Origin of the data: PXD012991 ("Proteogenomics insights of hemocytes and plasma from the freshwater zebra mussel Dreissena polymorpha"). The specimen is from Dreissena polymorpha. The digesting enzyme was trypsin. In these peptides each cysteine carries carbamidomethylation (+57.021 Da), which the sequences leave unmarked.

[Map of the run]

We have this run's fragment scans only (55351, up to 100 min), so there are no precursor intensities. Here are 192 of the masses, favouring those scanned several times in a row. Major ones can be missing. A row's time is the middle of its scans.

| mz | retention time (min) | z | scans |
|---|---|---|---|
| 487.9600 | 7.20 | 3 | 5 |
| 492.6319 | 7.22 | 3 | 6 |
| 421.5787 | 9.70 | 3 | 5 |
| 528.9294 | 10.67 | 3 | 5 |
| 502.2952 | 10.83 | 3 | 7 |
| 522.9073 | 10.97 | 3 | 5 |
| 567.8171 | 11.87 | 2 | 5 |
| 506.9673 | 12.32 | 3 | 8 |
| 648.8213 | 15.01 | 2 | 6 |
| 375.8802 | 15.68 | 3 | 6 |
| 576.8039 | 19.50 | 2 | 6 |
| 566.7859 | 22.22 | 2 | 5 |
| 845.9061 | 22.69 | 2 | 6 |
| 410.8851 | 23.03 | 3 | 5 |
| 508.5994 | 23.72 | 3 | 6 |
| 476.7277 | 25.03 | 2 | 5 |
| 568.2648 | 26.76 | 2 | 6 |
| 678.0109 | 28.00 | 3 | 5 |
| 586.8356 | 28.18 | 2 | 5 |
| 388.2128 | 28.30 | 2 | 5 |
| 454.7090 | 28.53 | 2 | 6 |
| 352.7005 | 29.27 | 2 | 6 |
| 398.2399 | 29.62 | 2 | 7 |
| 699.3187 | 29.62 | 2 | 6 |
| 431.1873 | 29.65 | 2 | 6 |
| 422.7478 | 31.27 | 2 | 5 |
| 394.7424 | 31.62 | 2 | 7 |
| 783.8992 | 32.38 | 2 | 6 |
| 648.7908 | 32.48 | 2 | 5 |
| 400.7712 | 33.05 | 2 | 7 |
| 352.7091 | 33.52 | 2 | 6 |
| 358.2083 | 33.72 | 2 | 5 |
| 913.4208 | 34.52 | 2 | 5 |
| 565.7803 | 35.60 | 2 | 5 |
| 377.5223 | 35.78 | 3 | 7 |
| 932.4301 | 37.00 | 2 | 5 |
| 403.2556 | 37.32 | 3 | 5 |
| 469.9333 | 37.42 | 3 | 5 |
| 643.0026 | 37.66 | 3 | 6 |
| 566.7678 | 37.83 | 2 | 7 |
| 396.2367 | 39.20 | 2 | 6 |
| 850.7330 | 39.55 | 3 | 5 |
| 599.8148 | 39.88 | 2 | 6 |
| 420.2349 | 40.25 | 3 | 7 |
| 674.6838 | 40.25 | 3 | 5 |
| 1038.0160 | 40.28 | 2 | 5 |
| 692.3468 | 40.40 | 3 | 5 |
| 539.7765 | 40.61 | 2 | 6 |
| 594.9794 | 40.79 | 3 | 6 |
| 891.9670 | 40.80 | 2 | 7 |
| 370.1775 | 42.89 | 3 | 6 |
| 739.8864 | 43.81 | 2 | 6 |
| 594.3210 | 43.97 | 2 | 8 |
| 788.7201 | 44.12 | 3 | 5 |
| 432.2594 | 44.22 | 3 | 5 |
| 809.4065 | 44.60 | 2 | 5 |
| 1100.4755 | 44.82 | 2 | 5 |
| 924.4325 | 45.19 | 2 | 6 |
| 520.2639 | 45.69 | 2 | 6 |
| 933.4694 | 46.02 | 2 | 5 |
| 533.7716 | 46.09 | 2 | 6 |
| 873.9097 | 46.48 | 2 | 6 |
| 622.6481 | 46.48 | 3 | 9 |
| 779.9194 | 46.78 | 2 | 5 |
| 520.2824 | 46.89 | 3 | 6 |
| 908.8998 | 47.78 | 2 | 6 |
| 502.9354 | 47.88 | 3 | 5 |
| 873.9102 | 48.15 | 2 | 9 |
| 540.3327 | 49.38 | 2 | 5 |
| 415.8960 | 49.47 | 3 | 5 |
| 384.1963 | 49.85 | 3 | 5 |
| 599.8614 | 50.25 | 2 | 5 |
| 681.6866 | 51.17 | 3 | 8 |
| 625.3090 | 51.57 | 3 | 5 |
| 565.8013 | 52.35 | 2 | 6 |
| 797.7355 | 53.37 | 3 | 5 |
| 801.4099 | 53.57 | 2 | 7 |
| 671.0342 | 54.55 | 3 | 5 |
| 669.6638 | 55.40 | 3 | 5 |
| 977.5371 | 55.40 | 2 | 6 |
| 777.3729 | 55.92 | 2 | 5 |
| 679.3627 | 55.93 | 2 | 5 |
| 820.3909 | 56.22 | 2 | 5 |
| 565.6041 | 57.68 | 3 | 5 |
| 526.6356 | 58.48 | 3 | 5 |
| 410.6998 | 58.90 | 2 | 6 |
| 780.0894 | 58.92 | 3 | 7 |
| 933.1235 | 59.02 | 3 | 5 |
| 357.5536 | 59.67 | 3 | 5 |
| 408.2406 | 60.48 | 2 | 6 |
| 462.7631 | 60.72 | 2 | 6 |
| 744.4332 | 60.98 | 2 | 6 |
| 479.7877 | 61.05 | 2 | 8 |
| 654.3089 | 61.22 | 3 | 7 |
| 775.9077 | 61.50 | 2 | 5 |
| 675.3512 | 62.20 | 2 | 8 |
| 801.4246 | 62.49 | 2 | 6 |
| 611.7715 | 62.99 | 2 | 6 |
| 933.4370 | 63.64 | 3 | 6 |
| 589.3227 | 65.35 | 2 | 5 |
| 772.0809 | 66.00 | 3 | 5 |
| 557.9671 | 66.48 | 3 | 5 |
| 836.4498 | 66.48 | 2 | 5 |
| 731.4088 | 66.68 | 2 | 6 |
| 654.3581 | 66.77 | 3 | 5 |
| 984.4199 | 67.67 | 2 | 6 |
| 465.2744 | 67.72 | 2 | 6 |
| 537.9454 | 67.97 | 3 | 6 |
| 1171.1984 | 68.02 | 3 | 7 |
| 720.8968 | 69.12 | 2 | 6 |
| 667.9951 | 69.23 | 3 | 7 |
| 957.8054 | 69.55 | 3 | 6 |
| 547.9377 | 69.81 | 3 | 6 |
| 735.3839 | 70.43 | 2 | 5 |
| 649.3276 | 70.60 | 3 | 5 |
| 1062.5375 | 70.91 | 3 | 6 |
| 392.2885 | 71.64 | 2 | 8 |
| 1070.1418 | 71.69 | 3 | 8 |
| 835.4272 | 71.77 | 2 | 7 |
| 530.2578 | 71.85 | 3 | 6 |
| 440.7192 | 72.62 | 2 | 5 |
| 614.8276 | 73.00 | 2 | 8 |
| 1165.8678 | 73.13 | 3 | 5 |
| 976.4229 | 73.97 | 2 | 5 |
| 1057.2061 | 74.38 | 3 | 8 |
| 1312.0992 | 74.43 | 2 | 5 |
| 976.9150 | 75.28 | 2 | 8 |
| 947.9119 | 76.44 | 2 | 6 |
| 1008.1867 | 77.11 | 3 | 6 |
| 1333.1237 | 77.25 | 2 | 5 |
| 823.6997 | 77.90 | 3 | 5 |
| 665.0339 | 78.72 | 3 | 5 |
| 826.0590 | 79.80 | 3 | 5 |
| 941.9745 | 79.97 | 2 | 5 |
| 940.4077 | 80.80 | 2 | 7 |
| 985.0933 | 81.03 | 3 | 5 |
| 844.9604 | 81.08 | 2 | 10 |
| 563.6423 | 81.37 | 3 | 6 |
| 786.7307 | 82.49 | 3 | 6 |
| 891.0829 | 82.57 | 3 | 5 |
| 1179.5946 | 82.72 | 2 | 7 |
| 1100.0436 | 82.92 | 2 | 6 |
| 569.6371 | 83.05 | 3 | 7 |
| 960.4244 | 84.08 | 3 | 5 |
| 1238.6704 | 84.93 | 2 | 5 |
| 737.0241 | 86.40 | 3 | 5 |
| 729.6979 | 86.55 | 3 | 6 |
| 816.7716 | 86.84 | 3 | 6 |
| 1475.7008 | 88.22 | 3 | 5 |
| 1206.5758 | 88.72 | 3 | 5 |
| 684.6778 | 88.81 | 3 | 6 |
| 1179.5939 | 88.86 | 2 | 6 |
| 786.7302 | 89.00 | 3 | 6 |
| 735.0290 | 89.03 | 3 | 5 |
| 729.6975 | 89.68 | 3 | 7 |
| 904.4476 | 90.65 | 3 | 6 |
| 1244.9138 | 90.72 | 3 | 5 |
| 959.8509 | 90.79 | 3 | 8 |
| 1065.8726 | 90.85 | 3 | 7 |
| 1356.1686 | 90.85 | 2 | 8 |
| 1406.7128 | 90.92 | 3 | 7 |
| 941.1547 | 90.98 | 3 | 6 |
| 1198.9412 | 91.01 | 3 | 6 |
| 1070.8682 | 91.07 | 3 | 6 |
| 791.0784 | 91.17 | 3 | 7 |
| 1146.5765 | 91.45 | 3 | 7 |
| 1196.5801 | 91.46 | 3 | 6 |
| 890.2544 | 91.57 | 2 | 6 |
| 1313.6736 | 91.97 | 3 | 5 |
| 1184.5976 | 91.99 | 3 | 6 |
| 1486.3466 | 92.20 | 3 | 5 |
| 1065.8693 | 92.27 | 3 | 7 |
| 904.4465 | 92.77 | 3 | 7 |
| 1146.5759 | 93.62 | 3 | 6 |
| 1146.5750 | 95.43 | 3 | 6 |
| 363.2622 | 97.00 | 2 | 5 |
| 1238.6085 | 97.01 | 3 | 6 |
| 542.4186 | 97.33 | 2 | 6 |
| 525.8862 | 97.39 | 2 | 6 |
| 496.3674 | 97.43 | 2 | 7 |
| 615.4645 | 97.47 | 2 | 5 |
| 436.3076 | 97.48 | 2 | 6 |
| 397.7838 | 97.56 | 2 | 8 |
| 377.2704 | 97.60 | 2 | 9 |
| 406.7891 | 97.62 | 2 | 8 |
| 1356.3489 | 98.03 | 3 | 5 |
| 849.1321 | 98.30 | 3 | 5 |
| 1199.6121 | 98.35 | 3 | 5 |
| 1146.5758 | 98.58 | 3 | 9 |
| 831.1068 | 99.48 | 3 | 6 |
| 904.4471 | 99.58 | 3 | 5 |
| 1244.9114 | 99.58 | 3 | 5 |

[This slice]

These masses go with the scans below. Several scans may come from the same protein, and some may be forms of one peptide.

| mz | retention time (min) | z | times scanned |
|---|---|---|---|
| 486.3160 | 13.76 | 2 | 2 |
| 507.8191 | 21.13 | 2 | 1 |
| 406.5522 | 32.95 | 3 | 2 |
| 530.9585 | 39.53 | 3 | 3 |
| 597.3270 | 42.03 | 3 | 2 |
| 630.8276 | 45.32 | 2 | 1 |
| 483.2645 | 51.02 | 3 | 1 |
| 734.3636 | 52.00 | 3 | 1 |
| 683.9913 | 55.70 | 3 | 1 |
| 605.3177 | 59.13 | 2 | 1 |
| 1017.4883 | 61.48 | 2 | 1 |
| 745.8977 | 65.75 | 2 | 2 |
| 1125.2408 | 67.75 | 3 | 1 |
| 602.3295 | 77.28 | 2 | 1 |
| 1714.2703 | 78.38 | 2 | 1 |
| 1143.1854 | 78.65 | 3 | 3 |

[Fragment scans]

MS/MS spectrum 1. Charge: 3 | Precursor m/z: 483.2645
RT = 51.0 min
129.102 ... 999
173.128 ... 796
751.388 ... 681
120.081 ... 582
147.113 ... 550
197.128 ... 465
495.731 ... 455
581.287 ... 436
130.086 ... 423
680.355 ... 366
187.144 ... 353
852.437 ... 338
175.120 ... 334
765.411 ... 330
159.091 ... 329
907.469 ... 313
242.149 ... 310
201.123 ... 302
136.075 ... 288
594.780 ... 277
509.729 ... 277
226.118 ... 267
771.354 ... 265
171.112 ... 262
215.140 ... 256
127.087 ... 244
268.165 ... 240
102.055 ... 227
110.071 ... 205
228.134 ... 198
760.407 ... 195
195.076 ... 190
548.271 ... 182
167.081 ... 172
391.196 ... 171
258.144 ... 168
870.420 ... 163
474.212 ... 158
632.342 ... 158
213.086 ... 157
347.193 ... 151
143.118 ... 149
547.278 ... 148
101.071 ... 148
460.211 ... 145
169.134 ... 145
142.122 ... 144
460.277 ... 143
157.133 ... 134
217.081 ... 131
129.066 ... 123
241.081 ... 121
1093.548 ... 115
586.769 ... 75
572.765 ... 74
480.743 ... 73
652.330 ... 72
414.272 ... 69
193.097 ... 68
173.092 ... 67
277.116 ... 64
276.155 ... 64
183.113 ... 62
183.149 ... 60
Potential peptides:
#1 LGAIWFQTNKNR (confident)
Peak assignments:
ion	m/z
Imm-Q	101.07
Imm-F	120.08
a2	143.12
Imm-W	159.09
b2	171.11
y1	175.12
b3	242.15
y8(2+)	547.28
y5	632.34
y6	760.41
y7	907.47
y8	1093.55

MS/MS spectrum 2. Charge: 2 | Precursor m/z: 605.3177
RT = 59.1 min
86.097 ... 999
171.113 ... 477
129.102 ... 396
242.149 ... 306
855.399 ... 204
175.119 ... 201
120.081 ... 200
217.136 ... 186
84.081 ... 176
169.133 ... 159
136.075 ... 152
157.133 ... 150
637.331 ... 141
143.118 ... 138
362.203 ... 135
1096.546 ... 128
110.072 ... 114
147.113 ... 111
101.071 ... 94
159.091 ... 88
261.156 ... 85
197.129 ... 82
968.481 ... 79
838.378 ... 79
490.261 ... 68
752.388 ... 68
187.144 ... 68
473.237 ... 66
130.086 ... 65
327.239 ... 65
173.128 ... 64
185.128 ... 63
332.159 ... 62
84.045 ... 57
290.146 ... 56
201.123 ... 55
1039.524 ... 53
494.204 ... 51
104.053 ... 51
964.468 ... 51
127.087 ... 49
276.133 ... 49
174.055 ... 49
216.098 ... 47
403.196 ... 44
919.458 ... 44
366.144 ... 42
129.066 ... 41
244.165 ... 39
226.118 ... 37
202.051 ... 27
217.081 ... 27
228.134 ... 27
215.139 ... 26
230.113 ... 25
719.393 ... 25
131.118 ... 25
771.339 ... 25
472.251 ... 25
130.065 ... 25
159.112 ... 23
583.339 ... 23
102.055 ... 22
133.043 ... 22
Against scan 1, the neutral mass is about 238.15 Da lighter. The peaks in common include scan 1's b2 and b3. Shifted by that mass: scan 1's y8 to 855.40 (y6 here).
Potential peptides:
#1 LGAIW[Dioxidation]FQTNK (probable)
Peak assignments:
ion	m/z
Imm-Q-NH3	84.05
Imm-K-NH3	84.08
Imm-L/I	86.10
Imm-Q	101.07
Imm-F	120.08
GA internal	129.07
y1-H2O	129.10
y1-NH3	130.09
a2	143.12
y1	147.11
AI-CO internal	157.13
Imm-W	159.09
b2	171.11
AI internal	185.13
TN internal	216.10
QT internal	230.11
b3	242.15
y2	261.16
FQ internal	276.13
IW[Dioxidation] internal	332.16
y3	362.20
W[Dioxidation]F internal	366.14
AIW[Dioxidation] internal	403.20
y4-H2O	472.25
y4-NH3	473.24
y4	490.26
W[Dioxidation]FQ internal	494.20
y5	637.33
y6-NH3	838.38
y6	855.40
y7	968.48
y8	1039.52
y9	1096.55

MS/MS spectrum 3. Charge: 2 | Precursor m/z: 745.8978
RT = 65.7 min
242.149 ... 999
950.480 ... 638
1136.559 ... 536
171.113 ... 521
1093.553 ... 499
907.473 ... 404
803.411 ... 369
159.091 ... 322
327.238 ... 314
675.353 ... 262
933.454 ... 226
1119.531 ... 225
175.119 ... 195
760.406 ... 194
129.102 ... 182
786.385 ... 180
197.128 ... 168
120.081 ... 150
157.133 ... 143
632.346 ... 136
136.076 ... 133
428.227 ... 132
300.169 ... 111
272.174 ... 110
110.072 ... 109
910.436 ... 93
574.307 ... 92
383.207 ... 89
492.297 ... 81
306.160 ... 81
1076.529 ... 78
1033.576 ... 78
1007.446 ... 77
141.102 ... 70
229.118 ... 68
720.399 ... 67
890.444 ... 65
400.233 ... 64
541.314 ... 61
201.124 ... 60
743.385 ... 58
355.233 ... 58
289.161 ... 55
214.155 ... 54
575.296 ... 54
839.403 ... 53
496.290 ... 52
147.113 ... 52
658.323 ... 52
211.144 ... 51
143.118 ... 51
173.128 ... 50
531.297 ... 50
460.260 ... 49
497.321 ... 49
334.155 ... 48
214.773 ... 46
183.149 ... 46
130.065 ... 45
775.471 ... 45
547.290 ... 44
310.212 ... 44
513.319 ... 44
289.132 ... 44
Compared with scan 1, this peptide measures about 43.01 Da heavier. Recurring here: scan 1's b2, b3 and y1. Moved by the same mass: that scan's y5 to 675.35, y6 to 803.41, y7 to 950.48, y8 to 1136.56.
Potential peptides:
#1 LGAIWFQTNK[Carbamyl]NR (probable)
Peak assignments:
ion	m/z
Imm-F	120.08
a2	143.12
Imm-W	159.09
b2	171.11
y1	175.12
a3	214.16
b3	242.15
IW-CO internal	272.17
y2	289.16
IW internal	300.17
WF-CO internal	306.16
a4	327.24
WF internal	334.16
b4	355.23
GAIW internal	428.23
y3	460.26
a5	513.32
b5	541.31
y4	574.31
IWFQ internal	575.30
y5-NH3	658.32
y5	675.35
y6-NH3	786.39
y6	803.41
y7-NH3	933.45
y7	950.48
y8-NH3	1119.53
y8	1136.56

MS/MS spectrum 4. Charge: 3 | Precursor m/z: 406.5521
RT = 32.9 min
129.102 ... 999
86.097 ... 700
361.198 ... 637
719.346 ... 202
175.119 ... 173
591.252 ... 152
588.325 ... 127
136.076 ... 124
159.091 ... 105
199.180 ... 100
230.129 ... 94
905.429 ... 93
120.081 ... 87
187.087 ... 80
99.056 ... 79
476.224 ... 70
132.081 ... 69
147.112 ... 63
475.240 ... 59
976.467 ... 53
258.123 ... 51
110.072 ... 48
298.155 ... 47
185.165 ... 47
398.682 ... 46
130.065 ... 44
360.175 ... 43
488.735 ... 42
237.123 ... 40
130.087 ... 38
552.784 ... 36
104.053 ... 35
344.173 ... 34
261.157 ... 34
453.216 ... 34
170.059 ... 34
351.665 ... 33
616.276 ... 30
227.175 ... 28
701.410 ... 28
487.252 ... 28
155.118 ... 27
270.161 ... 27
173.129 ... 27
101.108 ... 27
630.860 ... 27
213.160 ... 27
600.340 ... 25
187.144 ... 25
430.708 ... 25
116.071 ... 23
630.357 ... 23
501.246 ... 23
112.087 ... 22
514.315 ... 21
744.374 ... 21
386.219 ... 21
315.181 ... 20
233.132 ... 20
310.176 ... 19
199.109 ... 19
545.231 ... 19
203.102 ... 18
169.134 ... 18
Potential peptides:
#1 IKAWKDDWR (confident)
Peak assignments:
ion	m/z
Imm-L/I	86.10
Imm-K	101.11
Imm-R-NH3	112.09
Imm-W	159.09
y1	175.12
AW-CO internal	230.13
AW internal	258.12
WK internal	315.18
y2-NH3	344.17
y5-NH3(2+)	351.67
y5(2+)	360.18
y2	361.20
KAW internal	386.22
y6(2+)	453.22
y3	476.22
y7(2+)	488.74
AWKD internal	501.25
KAWK internal	514.32
WKDD internal	545.23
y8(2+)	552.78
y4	591.25
y5	719.35
y6	905.43
y7	976.47

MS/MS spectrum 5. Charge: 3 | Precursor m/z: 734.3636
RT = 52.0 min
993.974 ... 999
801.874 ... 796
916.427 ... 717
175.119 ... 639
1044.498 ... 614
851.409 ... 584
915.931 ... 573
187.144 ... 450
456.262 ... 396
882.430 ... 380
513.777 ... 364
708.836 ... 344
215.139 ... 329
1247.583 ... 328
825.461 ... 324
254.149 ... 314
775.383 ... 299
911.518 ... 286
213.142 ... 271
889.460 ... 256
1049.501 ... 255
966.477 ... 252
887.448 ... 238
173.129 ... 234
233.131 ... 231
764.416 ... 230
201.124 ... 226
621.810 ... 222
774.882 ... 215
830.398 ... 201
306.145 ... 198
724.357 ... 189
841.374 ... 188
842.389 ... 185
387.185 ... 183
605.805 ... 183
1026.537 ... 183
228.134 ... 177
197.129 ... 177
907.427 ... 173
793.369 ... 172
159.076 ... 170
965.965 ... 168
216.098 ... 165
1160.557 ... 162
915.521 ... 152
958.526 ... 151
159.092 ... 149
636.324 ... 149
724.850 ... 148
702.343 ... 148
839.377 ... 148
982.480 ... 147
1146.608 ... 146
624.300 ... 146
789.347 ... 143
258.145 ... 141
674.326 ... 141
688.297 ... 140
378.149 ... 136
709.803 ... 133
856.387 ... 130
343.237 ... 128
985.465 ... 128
Potential peptides: no peptide assigned

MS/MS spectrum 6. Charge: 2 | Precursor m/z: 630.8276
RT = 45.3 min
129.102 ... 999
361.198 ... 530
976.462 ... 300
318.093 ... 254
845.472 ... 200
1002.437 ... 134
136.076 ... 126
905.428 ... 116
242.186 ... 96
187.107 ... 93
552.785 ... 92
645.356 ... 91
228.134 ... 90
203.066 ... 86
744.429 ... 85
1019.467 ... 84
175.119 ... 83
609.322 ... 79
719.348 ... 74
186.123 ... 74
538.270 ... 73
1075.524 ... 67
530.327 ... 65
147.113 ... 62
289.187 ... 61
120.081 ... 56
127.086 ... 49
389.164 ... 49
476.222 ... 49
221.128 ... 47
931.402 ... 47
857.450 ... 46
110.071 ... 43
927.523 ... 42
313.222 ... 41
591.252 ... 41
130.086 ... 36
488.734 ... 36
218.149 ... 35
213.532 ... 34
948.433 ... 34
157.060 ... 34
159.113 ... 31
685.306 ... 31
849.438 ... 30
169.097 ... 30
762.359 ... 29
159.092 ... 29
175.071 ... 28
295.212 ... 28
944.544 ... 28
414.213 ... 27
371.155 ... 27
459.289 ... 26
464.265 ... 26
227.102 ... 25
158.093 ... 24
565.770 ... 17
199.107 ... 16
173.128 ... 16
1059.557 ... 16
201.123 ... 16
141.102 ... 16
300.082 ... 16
Relative to scan 4, the neutral mass is about 43.01 Da heavier. The peaks in common include scan 4's y1, y2, y3 and y4. Moved by the same mass: that scan's y5 to 762.36, y6 to 948.43, y7 to 1019.47.
Potential peptides:
#1 IKAWK[Carbamyl]DDWR (likely)
Peak assignments:
ion	m/z
y1-NH3	158.09
Imm-W	159.09
y1	175.12
b2	242.19
b3-H2O	295.21
b3	313.22
y2	361.20
y3	476.22
y8-NH3(2+)	565.77
y4	591.25
y5	762.36
y6-NH3	931.40
y6	948.43
y7-NH3	1002.44
y7	1019.47

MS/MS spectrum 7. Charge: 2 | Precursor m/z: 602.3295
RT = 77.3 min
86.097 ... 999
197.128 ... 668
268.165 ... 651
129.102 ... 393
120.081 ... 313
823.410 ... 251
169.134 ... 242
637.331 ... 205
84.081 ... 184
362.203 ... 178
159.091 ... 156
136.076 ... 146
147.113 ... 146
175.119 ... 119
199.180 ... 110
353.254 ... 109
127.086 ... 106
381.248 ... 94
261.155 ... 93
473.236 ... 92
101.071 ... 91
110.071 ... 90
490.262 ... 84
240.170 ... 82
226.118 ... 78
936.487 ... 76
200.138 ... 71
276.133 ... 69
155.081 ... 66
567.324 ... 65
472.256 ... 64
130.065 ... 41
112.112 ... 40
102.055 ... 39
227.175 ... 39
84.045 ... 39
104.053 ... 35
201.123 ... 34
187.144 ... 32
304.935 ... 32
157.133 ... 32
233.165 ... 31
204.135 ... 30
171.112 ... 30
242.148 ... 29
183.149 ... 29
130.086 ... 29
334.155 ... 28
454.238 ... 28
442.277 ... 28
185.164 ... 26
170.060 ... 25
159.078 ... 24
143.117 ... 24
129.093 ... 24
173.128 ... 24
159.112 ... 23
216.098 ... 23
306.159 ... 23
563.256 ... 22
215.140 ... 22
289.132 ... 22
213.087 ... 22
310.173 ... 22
Compared with scan 2, this peptide measures about 5.98 Da lighter. Shared peaks include that scan's y1, y2, y3, y4 and y5.
Potential peptides:
#1 [Delta:H(2)C(2)]-LGAIWFQTNK (probable)
Peak assignments:
ion	m/z
Imm-Q-NH3	84.05
Imm-K-NH3	84.08
Imm-L/I	86.10
Imm-Q	101.07
a1	112.11
Imm-F	120.08
y1-H2O	129.10
y1-NH3	130.09
y1	147.11
Imm-W	159.09
a2	169.13
b2	197.13
TN internal	216.10
a3	240.17
GAI internal	242.15
y2	261.16
b3	268.17
FQ internal	276.13
WF-CO internal	306.16
WF internal	334.16
a4	353.25
y3	362.20
b4	381.25
y4-H2O	472.26
y4-NH3	473.24
y4	490.26
b5	567.32
y5	637.33
y6	823.41
y7	936.49

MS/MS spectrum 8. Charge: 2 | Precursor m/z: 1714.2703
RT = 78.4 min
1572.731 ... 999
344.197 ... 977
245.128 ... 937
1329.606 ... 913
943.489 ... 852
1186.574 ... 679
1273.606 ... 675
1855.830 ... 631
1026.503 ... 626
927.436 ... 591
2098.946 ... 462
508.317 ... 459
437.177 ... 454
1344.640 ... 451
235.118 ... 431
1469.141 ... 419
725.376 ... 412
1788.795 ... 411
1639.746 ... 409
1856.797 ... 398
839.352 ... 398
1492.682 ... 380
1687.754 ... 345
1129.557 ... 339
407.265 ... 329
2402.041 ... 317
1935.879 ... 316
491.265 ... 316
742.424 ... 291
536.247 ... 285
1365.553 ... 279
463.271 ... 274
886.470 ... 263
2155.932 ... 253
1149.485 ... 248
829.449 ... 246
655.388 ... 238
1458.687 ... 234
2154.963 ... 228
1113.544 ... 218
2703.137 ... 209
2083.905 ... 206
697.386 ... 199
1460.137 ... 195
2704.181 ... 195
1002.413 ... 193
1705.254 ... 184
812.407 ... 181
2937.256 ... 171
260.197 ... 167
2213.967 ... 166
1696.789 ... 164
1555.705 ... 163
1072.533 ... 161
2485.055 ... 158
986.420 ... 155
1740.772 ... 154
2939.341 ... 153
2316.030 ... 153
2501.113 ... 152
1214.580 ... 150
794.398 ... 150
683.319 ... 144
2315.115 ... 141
Potential peptides:
#1 PFVFPHSDVSTDYFTDNNASGGEGGSSFTFIK (probable)
#2 FPVFPHSDVSTDYFTDNNASGGEGGSSFTFIK (unlikely)
The peaks leave doubt about the order of one residue pair.
Peak assignments (best match):
ion	m/z
PH internal	235.12
b2	245.13
y2	260.20
b3	344.20
y3	407.27
PHSD internal	437.18
a4	463.27
b4	491.27
y4	508.32
PHSDV internal	536.25
y5	655.39
a6	697.39
b6	725.38
y6	742.42
b7-H2O	794.40
b7	812.41
y7	829.45
y8	886.47
b8	927.44
y9	943.49
b9	1026.50
y10	1072.53
b10	1113.54
y11	1129.56
y22-NH3(2+)	1149.49
y12	1186.57
b11	1214.58
y13	1273.61
b12	1329.61
y14	1344.64
y15	1458.69
y28-H2O(2+)	1460.14
y28(2+)	1469.14
b13	1492.68
y16-NH3	1555.71
y16	1572.73
b14	1639.75
y17	1687.75
parent-H2O(2+)	1705.25
b15	1740.77
y18	1788.80
b16	1855.83
y19	1935.88
b18	2083.91
y20	2098.95
b19	2154.96
y21	2213.97
y23	2402.04
b23	2485.06
y24	2501.11
y26	2703.14
y28	2937.26

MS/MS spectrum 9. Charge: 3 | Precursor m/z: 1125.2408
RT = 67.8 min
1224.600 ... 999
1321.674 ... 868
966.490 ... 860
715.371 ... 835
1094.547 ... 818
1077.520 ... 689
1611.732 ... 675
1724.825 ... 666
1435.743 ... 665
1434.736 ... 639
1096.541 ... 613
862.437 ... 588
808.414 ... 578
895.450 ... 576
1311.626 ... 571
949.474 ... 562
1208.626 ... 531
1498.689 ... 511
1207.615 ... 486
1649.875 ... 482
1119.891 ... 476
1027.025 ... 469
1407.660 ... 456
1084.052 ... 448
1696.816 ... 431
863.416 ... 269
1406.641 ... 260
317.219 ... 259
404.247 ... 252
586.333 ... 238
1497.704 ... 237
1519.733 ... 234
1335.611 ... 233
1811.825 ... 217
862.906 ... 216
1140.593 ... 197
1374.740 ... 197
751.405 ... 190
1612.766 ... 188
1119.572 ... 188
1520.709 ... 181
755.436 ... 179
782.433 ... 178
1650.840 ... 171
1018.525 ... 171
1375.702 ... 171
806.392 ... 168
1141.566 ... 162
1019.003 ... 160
Potential peptides:
#1 RTGSLAEFSFQSGENISKLNIQASGPYSSVAK (confident)
Peak assignments:
ion	m/z
y3	317.22
y4	404.25
b6	586.33
b7	715.37
y7	751.41
y8	808.41
b8	862.44
b16(2+)	862.91
b16(2+) M+1	863.42
y9	895.45
b9	949.47
y10	966.49
b19-NH3(2+)	1018.53
b19(2+)	1027.03
y11-NH3	1077.52
b20(2+)	1084.05
y11	1094.55
b10	1096.54
parent-NH3(3+)	1119.57
b21(2+)	1140.59
y12	1207.62
y12 M+1	1208.63
b11	1224.60
b12	1311.63
y13	1321.67
y14	1434.74
y14 M+1	1435.74
b14	1497.70
b29-NH3(2+)	1520.71
b15	1611.73
y16	1649.88
b16	1724.83
b17	1811.83

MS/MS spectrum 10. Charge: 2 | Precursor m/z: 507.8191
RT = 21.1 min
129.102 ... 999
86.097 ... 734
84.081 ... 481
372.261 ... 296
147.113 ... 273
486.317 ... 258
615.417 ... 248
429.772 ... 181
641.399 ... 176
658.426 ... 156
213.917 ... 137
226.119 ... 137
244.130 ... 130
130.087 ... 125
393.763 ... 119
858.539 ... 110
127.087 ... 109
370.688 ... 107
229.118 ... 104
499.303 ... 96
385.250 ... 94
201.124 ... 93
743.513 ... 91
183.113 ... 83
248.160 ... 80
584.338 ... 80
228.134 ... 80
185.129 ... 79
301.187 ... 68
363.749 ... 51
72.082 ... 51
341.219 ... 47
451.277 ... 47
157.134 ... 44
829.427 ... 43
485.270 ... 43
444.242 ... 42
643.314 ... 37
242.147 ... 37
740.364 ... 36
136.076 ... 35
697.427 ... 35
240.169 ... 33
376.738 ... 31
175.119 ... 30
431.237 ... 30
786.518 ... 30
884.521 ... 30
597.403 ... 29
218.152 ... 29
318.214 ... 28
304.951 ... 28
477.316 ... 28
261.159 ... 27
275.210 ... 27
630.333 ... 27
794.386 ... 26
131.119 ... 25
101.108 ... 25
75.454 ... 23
Potential peptides:
#1 IDKGAVLK[Carbamyl]K (probable)
Peak assignments:
ion	m/z
Imm-V	72.08
Imm-K-NH3	84.08
Imm-L/I	86.10
Imm-K	101.11
y1-H2O	129.10
y1-NH3	130.09
y1	147.11
a2	201.12
GAV internal	228.13
b2	229.12
y2-NH3	301.19
y2	318.21
GAVL internal	341.22
y7-NH3(2+)	385.25
y7(2+)	393.76
y8(2+)	451.28
b5	485.27
parent-NH3(2+)	499.30
b6	584.34
y6-NH3	641.40
y6	658.43
b7	697.43
y7	786.52
y8-NH3	884.52

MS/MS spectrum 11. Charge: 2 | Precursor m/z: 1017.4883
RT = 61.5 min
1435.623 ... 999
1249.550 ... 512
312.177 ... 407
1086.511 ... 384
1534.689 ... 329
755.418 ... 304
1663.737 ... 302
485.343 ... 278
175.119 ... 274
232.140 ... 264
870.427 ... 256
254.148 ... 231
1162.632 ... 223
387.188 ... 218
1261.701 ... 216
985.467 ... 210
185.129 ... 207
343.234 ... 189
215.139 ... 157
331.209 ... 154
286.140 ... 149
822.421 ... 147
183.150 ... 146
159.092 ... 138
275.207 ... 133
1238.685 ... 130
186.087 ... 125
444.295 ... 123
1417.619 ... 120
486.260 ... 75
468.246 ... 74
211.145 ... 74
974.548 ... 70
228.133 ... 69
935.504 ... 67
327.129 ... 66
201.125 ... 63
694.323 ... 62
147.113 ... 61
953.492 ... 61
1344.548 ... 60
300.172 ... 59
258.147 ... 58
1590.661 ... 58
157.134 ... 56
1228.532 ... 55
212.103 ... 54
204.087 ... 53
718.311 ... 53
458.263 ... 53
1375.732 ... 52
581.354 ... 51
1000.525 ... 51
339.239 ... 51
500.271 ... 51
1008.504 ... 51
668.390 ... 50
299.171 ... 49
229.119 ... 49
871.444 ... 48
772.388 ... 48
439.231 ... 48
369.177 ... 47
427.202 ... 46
Potential peptides:
#1 ITGVEVWM[Dioxidation]TDDSSHLVGR (probable)
Peak assignments:
ion	m/z
Imm-W	159.09
y1	175.12
VE-CO internal	201.13
b2	215.14
VE internal	229.12
y2	232.14
b3-H2O	254.15
TGV internal	258.15
GVE internal	286.14
y3	331.21
TGVE internal	387.19
y4	444.30
b5	500.27
y5	581.35
y6	668.39
y12(2+)	718.31
y7	755.42
y8	870.43
y9	985.47
y10	1086.51
y11	1249.55
y12-H2O	1417.62
y12	1435.62
y13	1534.69
b14	1590.66
y14	1663.74

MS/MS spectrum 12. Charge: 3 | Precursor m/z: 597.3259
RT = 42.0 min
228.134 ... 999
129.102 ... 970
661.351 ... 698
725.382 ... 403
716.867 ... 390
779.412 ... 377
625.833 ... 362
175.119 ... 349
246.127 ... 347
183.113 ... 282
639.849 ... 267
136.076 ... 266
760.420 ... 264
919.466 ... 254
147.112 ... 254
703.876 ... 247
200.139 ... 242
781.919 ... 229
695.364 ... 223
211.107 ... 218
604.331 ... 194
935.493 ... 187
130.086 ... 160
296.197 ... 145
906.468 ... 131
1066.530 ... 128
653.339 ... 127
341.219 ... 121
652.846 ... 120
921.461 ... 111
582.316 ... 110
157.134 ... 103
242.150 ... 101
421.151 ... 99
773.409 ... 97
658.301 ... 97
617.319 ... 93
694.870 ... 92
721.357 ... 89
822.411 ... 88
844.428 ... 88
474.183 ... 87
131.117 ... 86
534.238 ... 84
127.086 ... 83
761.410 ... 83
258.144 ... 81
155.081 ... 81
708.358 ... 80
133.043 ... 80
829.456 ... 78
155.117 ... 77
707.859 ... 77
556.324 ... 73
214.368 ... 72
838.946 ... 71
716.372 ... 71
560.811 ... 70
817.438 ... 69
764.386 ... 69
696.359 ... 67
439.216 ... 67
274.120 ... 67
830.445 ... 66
Potential peptides:
#1 LNIQASGPYSSVAK[Carbamyl]RR (possible)
Peak assignments:
ion	m/z
GP-CO internal	127.09
Imm-Y	136.08
GP internal	155.08
y1	175.12
a2	200.14
b2-NH3	211.11
b2	228.13
IQ internal	242.15
SVA internal	258.14
b3	341.22
y4-NH3	556.32
y10(2+)	582.32
y11-NH3(2+)	617.32
y11(2+)	625.83
y12(2+)	661.35
y13-H2O(2+)	716.37
y13-NH3(2+)	716.87
y13(2+)	725.38
b8-NH3	764.39
y14-NH3(2+)	773.41
y14(2+)	781.92
y7-NH3	829.46
y15(2+)	838.95

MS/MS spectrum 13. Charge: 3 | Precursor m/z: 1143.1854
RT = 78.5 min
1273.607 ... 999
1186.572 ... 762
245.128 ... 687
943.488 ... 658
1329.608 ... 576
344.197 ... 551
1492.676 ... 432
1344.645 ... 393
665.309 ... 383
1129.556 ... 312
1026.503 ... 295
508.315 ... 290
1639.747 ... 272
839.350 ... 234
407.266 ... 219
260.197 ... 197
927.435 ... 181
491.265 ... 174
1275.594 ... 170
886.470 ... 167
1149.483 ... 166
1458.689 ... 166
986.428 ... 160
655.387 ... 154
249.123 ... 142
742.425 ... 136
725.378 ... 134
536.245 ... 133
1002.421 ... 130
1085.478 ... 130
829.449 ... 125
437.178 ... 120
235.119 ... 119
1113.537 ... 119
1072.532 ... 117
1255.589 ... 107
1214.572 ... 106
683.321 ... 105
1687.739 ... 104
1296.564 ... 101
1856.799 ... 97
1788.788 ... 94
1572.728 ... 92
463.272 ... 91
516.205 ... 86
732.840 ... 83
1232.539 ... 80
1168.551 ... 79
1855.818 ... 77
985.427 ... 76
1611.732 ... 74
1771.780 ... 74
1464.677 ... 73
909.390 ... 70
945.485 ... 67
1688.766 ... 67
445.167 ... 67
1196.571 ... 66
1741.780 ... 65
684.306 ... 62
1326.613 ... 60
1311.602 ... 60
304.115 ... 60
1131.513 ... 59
The same neutral mass as scan 8, in a different charge state and at about the same time. The peaks in common include scan 8's y9, y10, y11, y12, y13, y14, y15 and y16.
Potential peptides:
#1 PFVFPHSDVSTDYFTDNNASGGEGGSSFTFIK (confident)
Peak assignments:
ion	m/z
PH internal	235.12
b2	245.13
FT internal	249.12
y2	260.20
STD internal	304.12
b3	344.20
y3	407.27
PHSD internal	437.18
TDNN internal	445.17
a4	463.27
b4	491.27
y4	508.32
PHSDV internal	536.25
y5	655.39
b12(2+)	665.31
b6	725.38
y7	829.45
y8	886.47
b8	927.44
y9	943.49
b17(2+)	985.43
b9	1026.50
y10	1072.53
b10	1113.54
y11	1129.56
y12	1186.57
b11-H2O	1196.57
y13-H2O	1255.59
y13	1273.61
b12-H2O	1311.60
b12	1329.61
y14	1344.65
y15	1458.69
a13	1464.68
b13	1492.68
y16	1572.73
b14	1639.75
y18-NH3	1771.78
b16	1855.82

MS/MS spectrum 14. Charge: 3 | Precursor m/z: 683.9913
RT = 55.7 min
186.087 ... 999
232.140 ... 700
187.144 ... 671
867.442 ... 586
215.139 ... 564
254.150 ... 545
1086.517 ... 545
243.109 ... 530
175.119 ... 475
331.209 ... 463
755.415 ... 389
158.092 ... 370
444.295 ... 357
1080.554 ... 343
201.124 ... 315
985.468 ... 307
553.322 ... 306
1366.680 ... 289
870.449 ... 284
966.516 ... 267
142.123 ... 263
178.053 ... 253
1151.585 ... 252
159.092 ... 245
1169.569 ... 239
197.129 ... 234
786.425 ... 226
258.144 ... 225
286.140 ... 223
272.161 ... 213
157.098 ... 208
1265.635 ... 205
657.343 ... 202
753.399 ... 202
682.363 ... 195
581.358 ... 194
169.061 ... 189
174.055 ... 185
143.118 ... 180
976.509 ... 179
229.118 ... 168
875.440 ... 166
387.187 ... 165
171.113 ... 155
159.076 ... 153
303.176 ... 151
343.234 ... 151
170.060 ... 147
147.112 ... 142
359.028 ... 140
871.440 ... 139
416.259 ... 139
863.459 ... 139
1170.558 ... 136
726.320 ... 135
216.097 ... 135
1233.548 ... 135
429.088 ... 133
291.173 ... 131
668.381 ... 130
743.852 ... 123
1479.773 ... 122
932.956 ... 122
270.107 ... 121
Against scan 11, this peptide measures about 15.99 Da heavier. Recurring here: scan 11's y2, y3, y4, y5, y6, y7, y9 and y10. Shifted by that mass, divided by the ion's charge: scan 11's y12(2+) to 726.32.
Potential peptides:
#1 ITGVEVW[Dioxidation]M[Oxidation]TDDSSHLVGR (probable)
Peak assignments:
ion	m/z
GV internal	157.10
y1-NH3	158.09
TG internal	159.08
Imm-W	159.09
y1	175.12
a2	187.14
b2-H2O	197.13
VE-CO internal	201.12
b2	215.14
VE internal	229.12
y2	232.14
b3-H2O	254.15
TGV internal	258.14
b3	272.16
GVE internal	286.14
y3	331.21
TGVE internal	387.19
y4	444.30
y5	581.36
y6	668.38
y12(2+)	726.32
y7	755.42
y8	870.45
y9	985.47
y10	1086.52
y11	1233.55

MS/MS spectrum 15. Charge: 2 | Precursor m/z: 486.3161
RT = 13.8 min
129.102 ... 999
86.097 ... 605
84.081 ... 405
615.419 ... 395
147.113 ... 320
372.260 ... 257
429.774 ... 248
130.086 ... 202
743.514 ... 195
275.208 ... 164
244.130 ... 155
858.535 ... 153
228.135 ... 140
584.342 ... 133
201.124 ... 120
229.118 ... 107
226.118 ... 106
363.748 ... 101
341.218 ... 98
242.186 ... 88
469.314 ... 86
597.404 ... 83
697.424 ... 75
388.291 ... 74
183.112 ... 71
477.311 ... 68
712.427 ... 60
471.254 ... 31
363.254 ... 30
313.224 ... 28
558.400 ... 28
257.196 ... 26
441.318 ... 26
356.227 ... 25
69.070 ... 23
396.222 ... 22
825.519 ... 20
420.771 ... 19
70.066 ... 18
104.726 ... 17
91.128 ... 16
Relative to scan 10, this peptide measures about 43.01 Da lighter. The peaks in common include scan 10's b2, b6, b7 and y1. Shifted by that mass, divided by the ion's charge: scan 10's y2 to 275.21, y6 to 615.42, y7 to 743.51, y7(2+) to 372.26, y8(2+) to 429.77.
Potential peptides:
#1 IDKGAVLKK (confident)
Peak assignments:
ion	m/z
Imm-K-NH3	84.08
Imm-L/I	86.10
y1-H2O	129.10
y1-NH3	130.09
y1	147.11
a2	201.12
GAV internal	228.14
b2	229.12
LK internal	242.19
DK internal	244.13
y2-H2O	257.20
y2	275.21
GAVL internal	341.22
KGAV internal	356.23
y7-NH3(2+)	363.75
y7(2+)	372.26
y3	388.29
b4-H2O	396.22
y8-H2O(2+)	420.77
y8(2+)	429.77
parent-H2O(2+)	477.31
y5	558.40
b6	584.34
y6	615.42
b7	697.42
y7	743.51
b8	825.52
y8	858.54

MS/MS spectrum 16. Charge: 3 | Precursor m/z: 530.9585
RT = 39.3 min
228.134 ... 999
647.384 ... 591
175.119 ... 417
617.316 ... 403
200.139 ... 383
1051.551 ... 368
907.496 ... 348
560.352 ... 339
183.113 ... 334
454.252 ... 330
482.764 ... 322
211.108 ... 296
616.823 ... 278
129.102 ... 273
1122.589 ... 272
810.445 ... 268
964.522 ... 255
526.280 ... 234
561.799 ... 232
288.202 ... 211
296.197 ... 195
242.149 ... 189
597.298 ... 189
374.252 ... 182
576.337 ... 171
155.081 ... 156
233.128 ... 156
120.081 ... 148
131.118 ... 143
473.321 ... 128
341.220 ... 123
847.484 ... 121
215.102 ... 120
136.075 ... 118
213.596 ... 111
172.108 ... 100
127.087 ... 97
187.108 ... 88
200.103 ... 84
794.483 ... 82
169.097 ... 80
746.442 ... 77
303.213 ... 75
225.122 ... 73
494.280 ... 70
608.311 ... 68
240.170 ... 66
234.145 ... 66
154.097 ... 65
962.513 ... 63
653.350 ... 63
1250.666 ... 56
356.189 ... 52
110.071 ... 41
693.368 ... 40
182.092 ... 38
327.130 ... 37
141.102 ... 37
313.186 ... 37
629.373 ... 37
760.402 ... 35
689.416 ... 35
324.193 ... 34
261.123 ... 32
Potential peptides:
#1 LNIQASGPYSSVAKR (confident)
Peak assignments:
ion	m/z
GP-CO internal	127.09
Imm-Y	136.08
GP internal	155.08
SV-H2O internal	169.10
QA-CO internal	172.11
y1	175.12
SV internal	187.11
QA internal	200.10
a2	200.14
b2-NH3	211.11
b2	228.13
PY-CO internal	233.13
IQ internal	242.15
PY internal	261.12
y2	303.21
IQA internal	313.19
y6(2+)	324.19
b3	341.22
y3	374.25
y8(2+)	454.25
y4	473.32
y9(2+)	482.76
y10(2+)	526.28
y5	560.35
y11(2+)	561.80
y12-H2O(2+)	616.82
y12-NH3(2+)	617.32
y6-H2O	629.37
y6	647.38
y7	810.45
y8	907.50
y9	964.52
y10	1051.55
y11	1122.59

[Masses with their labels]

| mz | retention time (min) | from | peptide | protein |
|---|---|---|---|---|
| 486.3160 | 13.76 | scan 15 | IDKGAVLKK | Jacalin-type lectin domain-containing protein (A0A9D4M163) |
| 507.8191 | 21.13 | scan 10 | IDKGAVLK[Carbamyl]K | Jacalin-type lectin domain-containing protein (A0A9D4M163) |
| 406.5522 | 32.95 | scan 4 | IKAWKDDWR | Jacalin-type lectin domain-containing protein (A0A9D4M163) |
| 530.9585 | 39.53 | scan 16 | LNIQASGPYSSVAKR | Jacalin-type lectin domain-containing protein (A0A9D4M163) |
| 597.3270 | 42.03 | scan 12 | LNIQASGPYSSVAK[Carbamyl]RR (only a guess) | Jacalin-type lectin domain-containing protein (A0A9D4M163), if the peptide is right |
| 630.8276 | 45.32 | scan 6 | IKAWK[Carbamyl]DDWR (uncertain) | Jacalin-type lectin domain-containing protein (A0A9D4M163), if the peptide is right |
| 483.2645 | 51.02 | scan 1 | LGAIWFQTNKNR | Jacalin-type lectin domain-containing protein (A0A9D4M163) |
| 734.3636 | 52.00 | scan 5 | no label | - |
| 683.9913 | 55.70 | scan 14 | ITGVEVW[Dioxidation]M[Oxidation]TDDSSHLVGR | Jacalin-type lectin domain-containing protein (A0A9D4M163) |
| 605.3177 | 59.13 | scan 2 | LGAIW[Dioxidation]FQTNK | Jacalin-type lectin domain-containing protein (A0A9D4M163) |
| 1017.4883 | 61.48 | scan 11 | ITGVEVWM[Dioxidation]TDDSSHLVGR | Jacalin-type lectin domain-containing protein (A0A9D4M163) |
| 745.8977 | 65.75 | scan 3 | LGAIWFQTNK[Carbamyl]NR | Jacalin-type lectin domain-containing protein (A0A9D4M163) |
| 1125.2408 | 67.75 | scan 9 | RTGSLAEFSFQSGENISKLNIQASGPYSSVAK | Jacalin-type lectin domain-containing protein (A0A9D4M163) |
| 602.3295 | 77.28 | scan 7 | [Delta:H(2)C(2)]-LGAIWFQTNK | Jacalin-type lectin domain-containing protein (A0A9D4M163) |
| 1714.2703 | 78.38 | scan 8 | PFVFPHSDVSTDYFTDNNASGGEGGSSFTFIK | Jacalin-type lectin domain-containing protein (A0A9D4M163) |
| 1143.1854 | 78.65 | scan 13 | PFVFPHSDVSTDYFTDNNASGGEGGSSFTFIK | Jacalin-type lectin domain-containing protein (A0A9D4M163) |

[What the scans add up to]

- Scans 1, 2, 3, 4, 7, 8, 9, 10, 11, 13, 14, 15 and 16: 8 peptides of Jacalin-type lectin domain-containing protein (DPMN_032081, A0A9D4M163). These scans cover residues 31-131 and 134-145 of its 365 residues. Scans 6 and 12 may belong here too.